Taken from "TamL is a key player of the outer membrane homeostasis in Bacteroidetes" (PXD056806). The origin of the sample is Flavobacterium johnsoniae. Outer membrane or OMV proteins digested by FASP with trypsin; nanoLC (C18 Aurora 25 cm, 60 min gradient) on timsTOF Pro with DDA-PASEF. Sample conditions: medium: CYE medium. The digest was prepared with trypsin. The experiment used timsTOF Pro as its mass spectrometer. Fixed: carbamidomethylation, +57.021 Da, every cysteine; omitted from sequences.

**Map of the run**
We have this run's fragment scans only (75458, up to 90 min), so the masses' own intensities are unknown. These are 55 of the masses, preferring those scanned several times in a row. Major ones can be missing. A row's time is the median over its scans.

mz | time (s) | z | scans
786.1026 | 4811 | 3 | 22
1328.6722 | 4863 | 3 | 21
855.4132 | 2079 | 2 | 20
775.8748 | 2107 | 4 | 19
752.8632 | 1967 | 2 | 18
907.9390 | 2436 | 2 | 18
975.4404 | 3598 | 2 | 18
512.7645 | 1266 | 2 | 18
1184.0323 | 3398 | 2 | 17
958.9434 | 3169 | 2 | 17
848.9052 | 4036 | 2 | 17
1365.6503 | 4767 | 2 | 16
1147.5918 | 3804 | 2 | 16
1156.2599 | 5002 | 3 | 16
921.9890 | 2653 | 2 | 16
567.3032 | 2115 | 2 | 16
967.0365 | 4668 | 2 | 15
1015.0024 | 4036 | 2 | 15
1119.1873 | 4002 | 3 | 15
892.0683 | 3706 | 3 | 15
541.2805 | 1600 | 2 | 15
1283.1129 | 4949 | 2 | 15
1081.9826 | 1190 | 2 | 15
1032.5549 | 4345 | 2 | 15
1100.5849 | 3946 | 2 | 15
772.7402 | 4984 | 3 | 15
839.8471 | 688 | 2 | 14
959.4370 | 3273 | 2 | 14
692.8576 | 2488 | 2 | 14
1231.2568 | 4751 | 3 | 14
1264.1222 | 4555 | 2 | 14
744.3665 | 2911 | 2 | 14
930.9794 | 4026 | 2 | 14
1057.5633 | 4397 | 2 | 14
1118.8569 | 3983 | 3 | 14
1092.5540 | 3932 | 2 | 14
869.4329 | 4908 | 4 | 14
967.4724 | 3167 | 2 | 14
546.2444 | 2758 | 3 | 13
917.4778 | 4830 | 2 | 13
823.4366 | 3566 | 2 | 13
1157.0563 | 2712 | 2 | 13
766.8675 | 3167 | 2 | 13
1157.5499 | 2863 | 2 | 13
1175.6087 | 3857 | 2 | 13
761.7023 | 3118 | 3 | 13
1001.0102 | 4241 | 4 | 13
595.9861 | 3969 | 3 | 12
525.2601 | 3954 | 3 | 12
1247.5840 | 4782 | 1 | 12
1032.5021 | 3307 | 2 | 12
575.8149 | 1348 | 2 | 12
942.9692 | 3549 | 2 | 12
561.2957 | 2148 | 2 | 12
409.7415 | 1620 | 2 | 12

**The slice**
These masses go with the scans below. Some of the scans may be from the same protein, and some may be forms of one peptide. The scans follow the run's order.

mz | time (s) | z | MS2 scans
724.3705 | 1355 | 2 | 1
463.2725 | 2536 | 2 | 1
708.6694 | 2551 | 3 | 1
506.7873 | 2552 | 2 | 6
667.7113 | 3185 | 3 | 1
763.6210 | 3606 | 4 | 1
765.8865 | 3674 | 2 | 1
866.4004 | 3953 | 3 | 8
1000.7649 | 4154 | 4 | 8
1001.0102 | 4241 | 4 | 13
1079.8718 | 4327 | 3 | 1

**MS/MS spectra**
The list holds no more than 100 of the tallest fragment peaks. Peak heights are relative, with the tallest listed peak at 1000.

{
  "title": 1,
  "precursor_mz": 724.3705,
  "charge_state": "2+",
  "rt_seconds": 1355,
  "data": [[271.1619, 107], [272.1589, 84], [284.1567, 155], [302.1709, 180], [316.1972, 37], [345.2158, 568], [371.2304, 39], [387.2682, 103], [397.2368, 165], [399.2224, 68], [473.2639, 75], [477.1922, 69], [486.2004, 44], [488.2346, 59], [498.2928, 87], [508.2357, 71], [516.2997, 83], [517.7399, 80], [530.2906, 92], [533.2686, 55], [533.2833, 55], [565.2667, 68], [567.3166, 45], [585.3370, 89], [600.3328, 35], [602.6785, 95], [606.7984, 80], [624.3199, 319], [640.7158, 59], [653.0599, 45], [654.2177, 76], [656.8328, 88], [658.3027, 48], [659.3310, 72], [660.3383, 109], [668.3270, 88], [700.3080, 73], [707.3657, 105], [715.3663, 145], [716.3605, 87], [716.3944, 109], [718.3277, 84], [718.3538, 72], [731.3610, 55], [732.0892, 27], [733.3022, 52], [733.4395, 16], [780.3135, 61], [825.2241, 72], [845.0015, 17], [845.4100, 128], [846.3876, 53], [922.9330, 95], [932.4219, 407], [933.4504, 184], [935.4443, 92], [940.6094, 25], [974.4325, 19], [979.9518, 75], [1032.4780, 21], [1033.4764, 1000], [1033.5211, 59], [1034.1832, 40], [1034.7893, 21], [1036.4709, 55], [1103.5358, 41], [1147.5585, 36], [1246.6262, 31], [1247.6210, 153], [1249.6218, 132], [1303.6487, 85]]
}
Identified fragments:
m/z 345.2158: y3 +PTK
m/z 473.2639: y4 +Q
m/z 530.2906: y5 +G
m/z 659.3310: y6 +E
m/z 845.4100: y8 +N(deam)A
m/z 932.4219: y9 +S
m/z 1033.4764: y10 +T
m/z 1247.6210: y12 +TI
m/z 624.3199: y12++
m/z 302.1709: b3 +TVT
m/z 516.2997: b5 +IT
m/z 718.3538: b7 +SN(deam)
m/z 1103.5358: b11
m/z 508.2357: y10-H2O++
m/z 565.2667: y11-NH3++
m/z 284.1567: b3-H2O
m/z 397.2368: b4-H2O
m/z 498.2928: b5-H2O
m/z 715.3663: prec-H2O++
Best match: TVTITSN(deam)AEGQPTK [90%]

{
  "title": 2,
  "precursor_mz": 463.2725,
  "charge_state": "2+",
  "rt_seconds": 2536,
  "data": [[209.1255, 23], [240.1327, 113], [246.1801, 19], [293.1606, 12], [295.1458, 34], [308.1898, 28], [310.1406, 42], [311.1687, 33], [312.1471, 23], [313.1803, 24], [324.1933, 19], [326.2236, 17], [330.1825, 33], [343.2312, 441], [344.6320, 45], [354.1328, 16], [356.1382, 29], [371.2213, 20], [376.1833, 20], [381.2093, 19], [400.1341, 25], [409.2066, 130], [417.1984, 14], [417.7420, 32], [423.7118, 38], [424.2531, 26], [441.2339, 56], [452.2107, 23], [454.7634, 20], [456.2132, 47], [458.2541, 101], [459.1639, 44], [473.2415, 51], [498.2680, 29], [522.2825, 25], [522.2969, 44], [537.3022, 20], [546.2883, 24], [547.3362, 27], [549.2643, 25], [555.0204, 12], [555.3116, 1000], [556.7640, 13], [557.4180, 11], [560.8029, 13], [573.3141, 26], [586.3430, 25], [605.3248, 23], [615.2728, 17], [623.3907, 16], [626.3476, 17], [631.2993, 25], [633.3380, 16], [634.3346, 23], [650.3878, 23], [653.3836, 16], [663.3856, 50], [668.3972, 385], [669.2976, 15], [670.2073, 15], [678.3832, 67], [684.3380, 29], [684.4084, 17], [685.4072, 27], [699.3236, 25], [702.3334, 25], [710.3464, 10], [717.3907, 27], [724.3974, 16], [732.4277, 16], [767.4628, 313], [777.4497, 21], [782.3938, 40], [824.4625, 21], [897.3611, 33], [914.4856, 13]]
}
Identified fragments:
m/z 246.1801: y2 +VK
m/z 343.2312: y3 +P
m/z 458.2541: y4 +D
m/z 555.3116: y5 +P
m/z 668.3972: y6 +L
m/z 767.4628: y7 +V
m/z 441.2339: y4-NH3
m/z 537.3022: y5-H2O
m/z 650.3878: y6-H2O
m/z 240.1327: b3-H2O
m/z 310.1406: internal PDP
m/z 409.2066: internal PDPV
Best match: GTVLPDPVK [99%]

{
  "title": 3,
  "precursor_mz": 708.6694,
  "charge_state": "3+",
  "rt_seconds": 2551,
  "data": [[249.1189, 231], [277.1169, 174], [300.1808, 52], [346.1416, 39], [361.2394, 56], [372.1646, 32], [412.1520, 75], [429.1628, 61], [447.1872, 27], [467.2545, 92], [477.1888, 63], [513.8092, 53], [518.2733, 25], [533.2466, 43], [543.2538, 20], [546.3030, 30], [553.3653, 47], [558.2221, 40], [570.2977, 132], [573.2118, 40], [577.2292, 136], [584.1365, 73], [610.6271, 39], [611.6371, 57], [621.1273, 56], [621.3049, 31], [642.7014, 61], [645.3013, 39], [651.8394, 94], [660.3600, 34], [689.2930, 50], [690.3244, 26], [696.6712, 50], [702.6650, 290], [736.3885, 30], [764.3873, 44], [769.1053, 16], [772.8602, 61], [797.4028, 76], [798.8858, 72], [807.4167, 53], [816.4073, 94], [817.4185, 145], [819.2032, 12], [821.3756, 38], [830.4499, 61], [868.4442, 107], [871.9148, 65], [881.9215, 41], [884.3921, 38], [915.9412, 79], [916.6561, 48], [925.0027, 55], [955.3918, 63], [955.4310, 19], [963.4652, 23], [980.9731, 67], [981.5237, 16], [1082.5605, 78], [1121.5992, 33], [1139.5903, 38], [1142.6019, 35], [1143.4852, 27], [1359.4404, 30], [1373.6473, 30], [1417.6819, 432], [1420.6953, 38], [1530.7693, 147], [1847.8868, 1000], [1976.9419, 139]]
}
Identified fragments:
m/z 546.3030: y5
m/z 797.4028: y7 +HN
m/z 868.4442: y8 +A
m/z 981.5237: y9 +I
m/z 1082.5605: y10 +T
m/z 1139.5903: y11 +G
m/z 570.2977: y11++
m/z 651.8394: y12++ +Y
m/z 1417.6819: y13 +D
m/z 1530.7693: y14 +I
m/z 816.4073: y15++ +T
m/z 1847.8868: y17 +SE
m/z 1976.9419: y18 +E
m/z 277.1169: b2 +FE
m/z 1143.4852: b10
m/z 1121.5992: y11-H2O
m/z 807.4167: y15-H2O++
m/z 871.9148: y16-H2O++
m/z 915.9412: y17-NH3++
m/z 346.1416: b3-H2O
m/z 249.1189: a2
m/z 702.6650: prec-H2O+++
Best match: FESETIDYGTIAHNADGKR [99%]

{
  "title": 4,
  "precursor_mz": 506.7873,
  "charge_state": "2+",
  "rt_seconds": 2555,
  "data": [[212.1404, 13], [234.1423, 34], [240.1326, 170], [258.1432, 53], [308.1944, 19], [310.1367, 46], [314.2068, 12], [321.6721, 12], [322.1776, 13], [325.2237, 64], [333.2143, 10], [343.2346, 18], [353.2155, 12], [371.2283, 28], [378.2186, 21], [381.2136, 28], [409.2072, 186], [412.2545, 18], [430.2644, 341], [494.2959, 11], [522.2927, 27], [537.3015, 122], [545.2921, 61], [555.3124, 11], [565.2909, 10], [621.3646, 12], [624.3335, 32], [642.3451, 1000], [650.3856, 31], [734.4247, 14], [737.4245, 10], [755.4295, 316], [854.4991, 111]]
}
Compared with scan 2, the neutral mass is about 87.03 Da heavier. Moved by the same mass: that scan's y2 to 333.2143 (y3 here), y3 to 430.2644 (y4 here), y4 to 545.2921 (y5 here), y5 to 642.3451 (y6 here), y6 to 755.4295 (y7 here).
Identified fragments:
m/z 234.1423: y2 +KS
m/z 333.2143: y3 +V
m/z 430.2644: y4 +P
m/z 545.2921: y5 +D
m/z 642.3451: y6 +P
m/z 321.6721: y6++
m/z 755.4295: y7 +L
m/z 378.2186: y7++
m/z 854.4991: y8 +V
m/z 258.1432: b3 +GTV
m/z 371.2283: b4 +L
m/z 412.2545: y4-H2O
m/z 624.3335: y6-H2O
m/z 737.4245: y7-H2O
m/z 240.1326: b3-H2O
m/z 353.2155: b4-H2O
m/z 565.2909: b6-H2O
m/z 343.2346: a4
m/z 310.1367: internal PDP
m/z 314.2068: internal TVL
m/z 325.2237: internal PVK
m/z 409.2072: internal PDPV
m/z 537.3015: internal PDPVK
Best match: GTVLPDPVKS [99%]

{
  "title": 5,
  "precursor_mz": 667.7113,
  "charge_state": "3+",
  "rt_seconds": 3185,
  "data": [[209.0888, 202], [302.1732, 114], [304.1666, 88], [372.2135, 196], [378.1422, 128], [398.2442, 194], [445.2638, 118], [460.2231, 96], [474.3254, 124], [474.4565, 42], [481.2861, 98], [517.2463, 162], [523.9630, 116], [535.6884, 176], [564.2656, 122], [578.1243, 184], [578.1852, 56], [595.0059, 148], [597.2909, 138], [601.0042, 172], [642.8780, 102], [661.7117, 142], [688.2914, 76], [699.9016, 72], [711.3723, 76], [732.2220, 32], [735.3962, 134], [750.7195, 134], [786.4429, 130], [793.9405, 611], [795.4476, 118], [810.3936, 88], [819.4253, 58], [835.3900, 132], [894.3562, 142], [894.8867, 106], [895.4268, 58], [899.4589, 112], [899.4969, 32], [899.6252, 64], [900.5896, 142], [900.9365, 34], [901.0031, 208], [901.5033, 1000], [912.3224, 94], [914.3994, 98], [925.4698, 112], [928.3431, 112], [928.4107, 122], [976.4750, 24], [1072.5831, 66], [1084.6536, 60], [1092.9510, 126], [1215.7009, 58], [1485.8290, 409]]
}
Against scan 1, the neutral mass is about 553.39 Da heavier. Recurring here: scan 1's b3. Shifted by that mass, divided by the ion's charge: scan 1's y9 to 1485.8290 (y14 here), y12++ to 901.0031 (y17++ here).
Identified fragments:
m/z 474.3254: y4
m/z 1084.6536: y10
m/z 642.8780: y12++ +AE
m/z 699.9016: y13++ +N
m/z 1485.8290: y14 +S
m/z 793.9405: y15++ +T
m/z 901.0031: y17++ +TI
m/z 601.0042: y17+++
m/z 302.1732: b3 +TVT
m/z 899.4589: b9-H2O
m/z 661.7117: prec-H2O+++
Best match: TVTITSNAEGQPTKVLTIK [90%]

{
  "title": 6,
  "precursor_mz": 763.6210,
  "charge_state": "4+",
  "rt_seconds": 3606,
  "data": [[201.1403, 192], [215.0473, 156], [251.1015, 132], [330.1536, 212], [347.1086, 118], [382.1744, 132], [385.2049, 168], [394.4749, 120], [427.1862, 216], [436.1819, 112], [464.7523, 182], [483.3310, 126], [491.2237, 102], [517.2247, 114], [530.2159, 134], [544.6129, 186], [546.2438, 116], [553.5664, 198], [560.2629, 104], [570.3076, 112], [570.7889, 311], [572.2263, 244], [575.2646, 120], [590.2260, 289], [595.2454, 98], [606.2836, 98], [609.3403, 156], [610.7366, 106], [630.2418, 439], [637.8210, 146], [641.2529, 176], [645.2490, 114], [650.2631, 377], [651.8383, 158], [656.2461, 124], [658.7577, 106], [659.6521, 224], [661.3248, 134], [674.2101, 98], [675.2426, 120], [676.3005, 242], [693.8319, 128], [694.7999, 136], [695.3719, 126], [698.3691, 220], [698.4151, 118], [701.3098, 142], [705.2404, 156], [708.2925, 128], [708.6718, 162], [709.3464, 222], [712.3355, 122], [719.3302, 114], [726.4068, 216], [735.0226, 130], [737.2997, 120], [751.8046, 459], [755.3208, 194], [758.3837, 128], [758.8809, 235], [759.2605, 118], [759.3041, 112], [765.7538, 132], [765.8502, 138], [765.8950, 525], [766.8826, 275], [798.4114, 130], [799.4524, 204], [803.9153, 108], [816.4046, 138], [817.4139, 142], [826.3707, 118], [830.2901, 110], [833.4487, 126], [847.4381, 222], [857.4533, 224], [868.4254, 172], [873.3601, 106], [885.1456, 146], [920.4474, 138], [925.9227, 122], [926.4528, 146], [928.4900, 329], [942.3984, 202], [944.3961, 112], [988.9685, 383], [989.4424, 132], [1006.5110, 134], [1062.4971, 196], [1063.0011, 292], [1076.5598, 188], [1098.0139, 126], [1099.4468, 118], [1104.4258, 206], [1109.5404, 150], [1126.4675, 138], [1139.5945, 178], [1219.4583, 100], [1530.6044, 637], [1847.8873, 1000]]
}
Against scan 3, this peptide measures about 927.47 Da heavier. Shared peaks include scan 3's y8, y11, y11++, y12++, y15++ and y17.
Identified fragments:
m/z 868.4254: y8
m/z 1139.5945: y11 +GTI
m/z 570.3076: y11++
m/z 651.8383: y12++ +Y
m/z 709.3464: y13++ +D
m/z 765.8950: y14++ +I
m/z 816.4046: y15++ +T
m/z 544.6129: y15+++
m/z 1847.8873: y17 +SE
m/z 988.9685: y18++ +E
m/z 659.6521: y18+++
m/z 1062.4971: y19++ +F
m/z 708.6718: y19+++
m/z 1098.0139: y20++ +A
m/z 726.4068: b8
m/z 857.4533: b9 +M
m/z 928.4900: b10 +A
m/z 464.7523: b10++
m/z 698.4151: a8
m/z 1063.0011: y19++ isotope
Best match: VAKIEGAGMAFESETIDYGTIAHNADGKR [90%]

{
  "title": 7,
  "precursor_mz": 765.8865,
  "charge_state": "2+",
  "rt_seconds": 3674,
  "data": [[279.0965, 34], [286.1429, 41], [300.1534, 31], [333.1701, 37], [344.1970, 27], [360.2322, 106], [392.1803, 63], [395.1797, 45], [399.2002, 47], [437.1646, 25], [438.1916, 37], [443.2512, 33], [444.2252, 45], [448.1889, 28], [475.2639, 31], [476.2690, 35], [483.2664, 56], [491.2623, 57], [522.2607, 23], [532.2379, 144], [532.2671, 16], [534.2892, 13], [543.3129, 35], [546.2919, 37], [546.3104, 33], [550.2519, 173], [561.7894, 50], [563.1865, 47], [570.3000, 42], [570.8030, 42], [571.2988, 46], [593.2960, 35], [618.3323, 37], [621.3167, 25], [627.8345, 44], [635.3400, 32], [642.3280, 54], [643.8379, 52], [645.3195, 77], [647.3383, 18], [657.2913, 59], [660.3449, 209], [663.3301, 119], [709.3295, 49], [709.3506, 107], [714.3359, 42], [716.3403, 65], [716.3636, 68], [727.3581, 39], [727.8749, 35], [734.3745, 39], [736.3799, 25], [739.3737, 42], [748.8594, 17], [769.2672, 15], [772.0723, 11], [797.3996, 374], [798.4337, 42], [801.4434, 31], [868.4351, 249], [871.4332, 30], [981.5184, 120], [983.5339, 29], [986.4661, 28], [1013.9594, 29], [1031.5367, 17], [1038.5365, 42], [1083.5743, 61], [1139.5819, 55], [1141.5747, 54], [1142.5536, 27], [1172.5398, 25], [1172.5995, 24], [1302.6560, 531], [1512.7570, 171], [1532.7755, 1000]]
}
Compared with scan 3, the neutral mass is about 593.23 Da lighter. The peaks in common include that scan's y5, y7, y8, y9, y11 and y11++. Moved by the same mass: scan 3's b10 to 550.2519 (b5 here).
Identified fragments:
m/z 360.2322: y3 +GKR
m/z 475.2639: y4 +D
m/z 546.2919: y5 +A
m/z 660.3449: y6 +N
m/z 797.3996: y7 +H
m/z 399.2002: y7++
m/z 868.4351: y8 +A
m/z 981.5184: y9 +I
m/z 491.2623: y9++
m/z 1139.5819: y11 +GT
m/z 570.3000: y11++
m/z 1302.6560: y12 +Y
m/z 709.3506: y13++ +D
m/z 392.1803: b3 +IDY
m/z 550.2519: b5 +GT
m/z 663.3301: b6 +I
m/z 734.3745: b7 +A
m/z 871.4332: b8 +H
m/z 642.3280: y6-H2O
m/z 561.7894: y11-NH3++
m/z 532.2379: b5-H2O
m/z 645.3195: b6-H2O
m/z 716.3636: b7-H2O
m/z 635.3400: a6
m/z 279.0965: internal DY
m/z 437.1646: internal DYGT
m/z 570.8030: y11++ isotope
Best match: IDYGTIAHNADGKR [99%]

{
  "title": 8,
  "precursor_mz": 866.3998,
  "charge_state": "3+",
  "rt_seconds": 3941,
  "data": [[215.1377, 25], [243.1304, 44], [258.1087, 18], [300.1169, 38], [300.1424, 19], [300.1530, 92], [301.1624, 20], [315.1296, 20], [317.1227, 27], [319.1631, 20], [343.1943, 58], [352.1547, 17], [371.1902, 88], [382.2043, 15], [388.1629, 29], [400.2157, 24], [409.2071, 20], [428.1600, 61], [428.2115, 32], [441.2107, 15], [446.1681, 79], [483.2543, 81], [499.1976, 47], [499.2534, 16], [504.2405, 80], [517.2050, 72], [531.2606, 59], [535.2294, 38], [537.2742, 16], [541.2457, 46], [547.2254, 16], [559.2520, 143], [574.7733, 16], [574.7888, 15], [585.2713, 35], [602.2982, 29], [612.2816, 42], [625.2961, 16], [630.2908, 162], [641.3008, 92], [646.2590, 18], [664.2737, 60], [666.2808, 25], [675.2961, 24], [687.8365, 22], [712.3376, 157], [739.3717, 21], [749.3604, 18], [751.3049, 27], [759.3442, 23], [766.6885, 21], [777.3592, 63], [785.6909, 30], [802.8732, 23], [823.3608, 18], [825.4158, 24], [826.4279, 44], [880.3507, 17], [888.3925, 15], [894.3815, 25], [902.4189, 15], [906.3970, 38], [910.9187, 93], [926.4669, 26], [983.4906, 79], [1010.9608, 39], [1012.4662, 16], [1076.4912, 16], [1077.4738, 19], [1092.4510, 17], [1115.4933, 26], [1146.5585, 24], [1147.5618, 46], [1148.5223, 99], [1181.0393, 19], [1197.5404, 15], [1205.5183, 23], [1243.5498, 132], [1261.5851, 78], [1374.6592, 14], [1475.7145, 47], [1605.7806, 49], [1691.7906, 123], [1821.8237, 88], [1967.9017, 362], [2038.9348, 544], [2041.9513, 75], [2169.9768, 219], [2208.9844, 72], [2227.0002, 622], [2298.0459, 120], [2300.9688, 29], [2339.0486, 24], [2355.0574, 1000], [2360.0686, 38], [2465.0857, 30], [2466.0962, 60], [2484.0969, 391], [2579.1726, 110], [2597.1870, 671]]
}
Identified fragments:
m/z 319.1631: y3 +DGK
m/z 504.2405: y5 +NA
m/z 641.3008: y6 +H
m/z 712.3376: y7 +A
m/z 825.4158: y8 +I
m/z 926.4669: y9 +T
m/z 983.4906: y10 +G
m/z 1146.5585: y11 +Y
m/z 1261.5851: y12 +D
m/z 1374.6592: y13 +I
m/z 687.8365: y13++
m/z 1475.7145: y14 +T
m/z 802.8732: y15++ +E
m/z 1691.7906: y16 +S
m/z 910.9187: y17++ +E
m/z 1967.9017: y18 +F
m/z 2038.9348: y19 +A
m/z 2169.9768: y20 +M
m/z 2227.0002: y21 +G
m/z 2298.0459: y22 +A
m/z 766.6885: y22+++
m/z 2355.0574: y23 +G
m/z 785.6909: y23+++
m/z 2484.0969: y24 +E
m/z 243.1304: b2 +IE
m/z 300.1530: b3 +G
m/z 371.1902: b4 +A
m/z 428.2115: b5 +G
m/z 559.2520: b6 +M
m/z 630.2908: b7 +A
m/z 777.3592: b8 +F
m/z 906.3970: b9 +E
m/z 1197.5404: b23++
m/z 1010.9608: y19-H2O++
m/z 1076.4912: y20-H2O++
m/z 2208.9844: y21-H2O
m/z 2466.0962: y24-H2O
m/z 541.2457: b6-H2O
m/z 612.2816: b7-H2O
m/z 759.3442: b8-H2O
m/z 888.3925: b9-H2O
m/z 1205.5183: b12-H2O
m/z 215.1377: a2
m/z 400.2157: a5
m/z 531.2606: a6
m/z 602.2982: a7
m/z 749.3604: a8
m/z 2597.1870: prec
m/z 258.1087: internal EGA
m/z 315.1296: internal EGAG
Best match: IEGAGMAFESETIDYGTIAHNADGK [99%]

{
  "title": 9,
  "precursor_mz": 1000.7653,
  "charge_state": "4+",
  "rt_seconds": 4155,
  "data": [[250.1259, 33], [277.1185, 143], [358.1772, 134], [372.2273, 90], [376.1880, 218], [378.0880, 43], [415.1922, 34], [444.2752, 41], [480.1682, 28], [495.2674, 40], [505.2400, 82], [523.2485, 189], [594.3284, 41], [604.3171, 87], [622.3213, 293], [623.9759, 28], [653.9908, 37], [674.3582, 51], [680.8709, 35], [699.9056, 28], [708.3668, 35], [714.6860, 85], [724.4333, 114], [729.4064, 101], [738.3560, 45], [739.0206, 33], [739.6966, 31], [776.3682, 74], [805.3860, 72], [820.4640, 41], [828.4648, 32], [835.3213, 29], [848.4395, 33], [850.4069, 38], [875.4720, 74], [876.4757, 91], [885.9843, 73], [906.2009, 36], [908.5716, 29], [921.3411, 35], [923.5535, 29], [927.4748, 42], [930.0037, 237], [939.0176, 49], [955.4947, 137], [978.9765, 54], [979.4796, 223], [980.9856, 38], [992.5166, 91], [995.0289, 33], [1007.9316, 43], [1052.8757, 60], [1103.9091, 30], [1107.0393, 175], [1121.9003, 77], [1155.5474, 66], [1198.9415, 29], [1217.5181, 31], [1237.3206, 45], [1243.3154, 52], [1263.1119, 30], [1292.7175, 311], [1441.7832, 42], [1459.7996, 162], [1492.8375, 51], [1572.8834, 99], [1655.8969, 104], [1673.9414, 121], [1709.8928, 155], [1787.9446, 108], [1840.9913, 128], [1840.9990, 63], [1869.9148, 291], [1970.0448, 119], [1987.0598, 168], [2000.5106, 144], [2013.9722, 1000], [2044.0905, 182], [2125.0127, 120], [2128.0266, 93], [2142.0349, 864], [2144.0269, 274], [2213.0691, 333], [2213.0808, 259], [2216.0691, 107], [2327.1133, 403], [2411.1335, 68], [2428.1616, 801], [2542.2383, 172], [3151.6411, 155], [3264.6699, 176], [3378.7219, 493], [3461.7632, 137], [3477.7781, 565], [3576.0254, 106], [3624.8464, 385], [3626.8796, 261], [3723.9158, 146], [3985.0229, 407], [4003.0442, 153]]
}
Identified fragments:
m/z 372.2273: y4
m/z 1292.7175: y13
m/z 1492.8375: y15 +TV
m/z 1709.8928: y17 +GC
m/z 1869.9148: y18 +C
m/z 623.9759: y18+++
m/z 978.9765: y19++ +S
m/z 2013.9722: y20 +G
m/z 2142.0349: y21 +Q
m/z 714.6860: y21+++
m/z 2213.0691: y22 +A
m/z 1107.0393: y22++
m/z 738.3560: y22+++
m/z 2327.1133: y23 +N
m/z 776.3682: y23+++
m/z 2428.1616: y24 +T
m/z 955.4947: y28+++
m/z 3264.6699: y32
m/z 3378.7219: y33 +N
m/z 3477.7781: y34 +V
m/z 3624.8464: y35 +F
m/z 3723.9158: y36 +V
m/z 277.1185: b2 +EF
m/z 376.1880: b3 +V
m/z 523.2485: b4 +F
m/z 622.3213: b5 +V
m/z 850.4069: b7 +NN
m/z 1459.7996: b13
m/z 1572.8834: b14 +I
m/z 1673.9414: b15 +T
m/z 1787.9446: b16 +N
m/z 930.0037: b17++ +A
m/z 1987.0598: b18 +Q
m/z 2044.0905: b19 +G
m/z 2125.0127: y21-NH3
m/z 1155.5474: y23-NH3++
m/z 2411.1335: y24-NH3
m/z 358.1772: b3-H2O
m/z 505.2400: b4-H2O
m/z 604.3171: b5-H2O
m/z 1441.7832: b13-H2O
m/z 1655.8969: b15-H2O
m/z 828.4648: b15-H2O++
m/z 885.9843: b16-NH3++
m/z 1840.9990: b17-H2O
m/z 1970.0448: b18-NH3
m/z 594.3284: a5
m/z 2000.5106: prec++
m/z 378.0880: internal CGC
m/z 415.1922: internal TNAQ
Best match: EFVFVNNGTKPLIITNAQGSCGCTVPTSPKEPIAPGAK [99%]

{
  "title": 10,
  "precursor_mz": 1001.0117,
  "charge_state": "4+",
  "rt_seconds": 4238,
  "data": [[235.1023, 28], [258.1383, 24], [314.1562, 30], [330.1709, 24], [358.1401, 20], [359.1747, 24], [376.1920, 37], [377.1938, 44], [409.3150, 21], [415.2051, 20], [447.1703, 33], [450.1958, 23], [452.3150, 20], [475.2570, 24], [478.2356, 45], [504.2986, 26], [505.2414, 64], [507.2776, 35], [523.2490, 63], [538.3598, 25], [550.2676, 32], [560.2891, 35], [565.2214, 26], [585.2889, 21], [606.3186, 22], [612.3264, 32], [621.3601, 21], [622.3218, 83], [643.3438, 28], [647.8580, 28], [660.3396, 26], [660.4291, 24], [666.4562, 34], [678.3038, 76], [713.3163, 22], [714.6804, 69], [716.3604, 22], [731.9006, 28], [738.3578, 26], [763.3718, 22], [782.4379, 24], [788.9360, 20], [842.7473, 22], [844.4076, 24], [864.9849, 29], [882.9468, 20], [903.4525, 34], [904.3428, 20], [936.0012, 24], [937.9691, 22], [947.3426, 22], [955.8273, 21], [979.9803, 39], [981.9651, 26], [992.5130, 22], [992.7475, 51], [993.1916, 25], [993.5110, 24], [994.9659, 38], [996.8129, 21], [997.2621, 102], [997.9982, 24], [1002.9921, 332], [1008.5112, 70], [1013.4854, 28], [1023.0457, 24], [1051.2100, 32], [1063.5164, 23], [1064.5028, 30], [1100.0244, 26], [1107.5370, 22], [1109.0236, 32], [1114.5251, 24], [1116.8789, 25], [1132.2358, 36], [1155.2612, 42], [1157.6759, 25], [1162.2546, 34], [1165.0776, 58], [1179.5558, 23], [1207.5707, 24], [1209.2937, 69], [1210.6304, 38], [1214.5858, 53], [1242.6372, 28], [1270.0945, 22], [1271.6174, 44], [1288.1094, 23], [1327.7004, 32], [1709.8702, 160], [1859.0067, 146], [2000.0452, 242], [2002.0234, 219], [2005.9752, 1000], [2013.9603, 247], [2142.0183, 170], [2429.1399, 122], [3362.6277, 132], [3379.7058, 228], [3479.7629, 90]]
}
Identified fragments:
m/z 782.4379: y8
m/z 504.2986: y10++ +PK
m/z 1709.8702: y17
m/z 2013.9603: y20 +GSC
m/z 2142.0183: y21 +Q
m/z 714.6804: y21+++
m/z 738.3578: y22+++ +A
m/z 1214.5858: y24++ +TN
m/z 376.1920: b3 +EFV
m/z 523.2490: b4 +F
m/z 622.3218: b5 +V
m/z 1859.0067: b17
m/z 1242.6372: b35+++
m/z 505.2414: b4-H2O
m/z 538.3598: internal PLIIT
Best match: EFVFVNNGTKPLIITNAQGSCGCTVPTSPKEPIAPGAK with an M+1 precursor [35%]; or EFVFVNNGTKPLIITNAQ(deam)GSCGCTVPTSPKEPIAPGAK [30%]; or EFVFVNNGTKPLIITN(deam)AQGSCGCTVPTSPKEPIAPGAK [10%]

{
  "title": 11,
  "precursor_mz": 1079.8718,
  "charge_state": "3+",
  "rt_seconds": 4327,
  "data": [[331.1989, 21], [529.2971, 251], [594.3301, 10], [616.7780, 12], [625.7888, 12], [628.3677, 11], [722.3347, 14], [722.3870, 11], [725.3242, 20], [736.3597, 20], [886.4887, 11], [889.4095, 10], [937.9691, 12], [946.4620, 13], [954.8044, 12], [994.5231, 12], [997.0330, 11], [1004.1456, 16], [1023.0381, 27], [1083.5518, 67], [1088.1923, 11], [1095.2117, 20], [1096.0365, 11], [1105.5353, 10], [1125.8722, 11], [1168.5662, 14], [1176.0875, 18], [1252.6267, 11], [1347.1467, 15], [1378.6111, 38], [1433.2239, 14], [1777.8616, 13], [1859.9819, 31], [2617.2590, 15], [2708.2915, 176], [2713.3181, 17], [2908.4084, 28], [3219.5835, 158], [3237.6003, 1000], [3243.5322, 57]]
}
Identified fragments:
m/z 331.1989: y3 +SPK
m/z 529.2971: y5 +PT
m/z 628.3677: y6 +V
m/z 946.4620: y9 +GCT
m/z 1378.6111: y13
m/z 725.3242: y14++ +A
m/z 889.4095: y17++ +ITN
m/z 954.8044: y27+++
m/z 736.3597: b6
m/z 1859.9819: b17
m/z 994.5231: b18++ +Q
m/z 1023.0381: b19++ +G
m/z 616.7780: y12-H2O++
m/z 722.3870: b13-NH3++
m/z 3237.6003: prec
Best match: EFVFVNN(deam)GTKPLIITNAQGSCGCTVPTSPK [70%]; or EFVFVNNGTKPLIITN(deam)AQGSCGCTVPTSPK [5%]
Too few site-determining ions to place the modification firmly.

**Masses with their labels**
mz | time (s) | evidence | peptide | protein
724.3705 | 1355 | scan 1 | TVTITSN(deam)AEGQPTK | DUF1573 domain-containing protein (A5FJ62)
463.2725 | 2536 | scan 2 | GTVLPDPVK | DUF1573 domain-containing protein (A5FJ62)
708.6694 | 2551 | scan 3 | FESETIDYGTIAHNADGKR | DUF1573 domain-containing protein (A5FJ62)
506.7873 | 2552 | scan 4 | GTVLPDPVKS | DUF1573 domain-containing protein (A5FJ62)
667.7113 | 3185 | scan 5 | TVTITSNAEGQPTKVLTIK | DUF1573 domain-containing protein (A5FJ62)
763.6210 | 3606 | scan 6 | VAKIEGAGMAFESETIDYGTIAHNADGKR | DUF1573 domain-containing protein (A5FJ62)
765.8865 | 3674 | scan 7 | IDYGTIAHNADGKR | DUF1573 domain-containing protein (A5FJ62)
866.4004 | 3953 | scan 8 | IEGAGMAFESETIDYGTIAHNADGK | DUF1573 domain-containing protein (A5FJ62)
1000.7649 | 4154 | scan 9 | EFVFVNNGTKPLIITNAQGSCGCTVPTSPKEPIAPGAK | DUF1573 domain-containing protein (A5FJ62)
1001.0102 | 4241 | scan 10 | EFVFVNNGTKPLIITNAQGSCGCTVPTSPKEPIAPGAK with an M+1 precursor (only a guess) | DUF1573 domain-containing protein (A5FJ62), if the peptide is right
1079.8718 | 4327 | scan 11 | EFVFVNN(deam)GTKPLIITNAQGSCGCTVPTSPK (uncertain) | DUF1573 domain-containing protein (A5FJ62), if the peptide is right

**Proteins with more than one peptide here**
- Scans 1, 2, 3, 4, 5, 6, 7, 8 and 9: 9 peptides of DUF1573 domain-containing protein (Fjoh_1722, A5FJ62). These scans cover residues 33-99 and 117-145 of its 145 residues. Scans 10 and 11 may belong here too.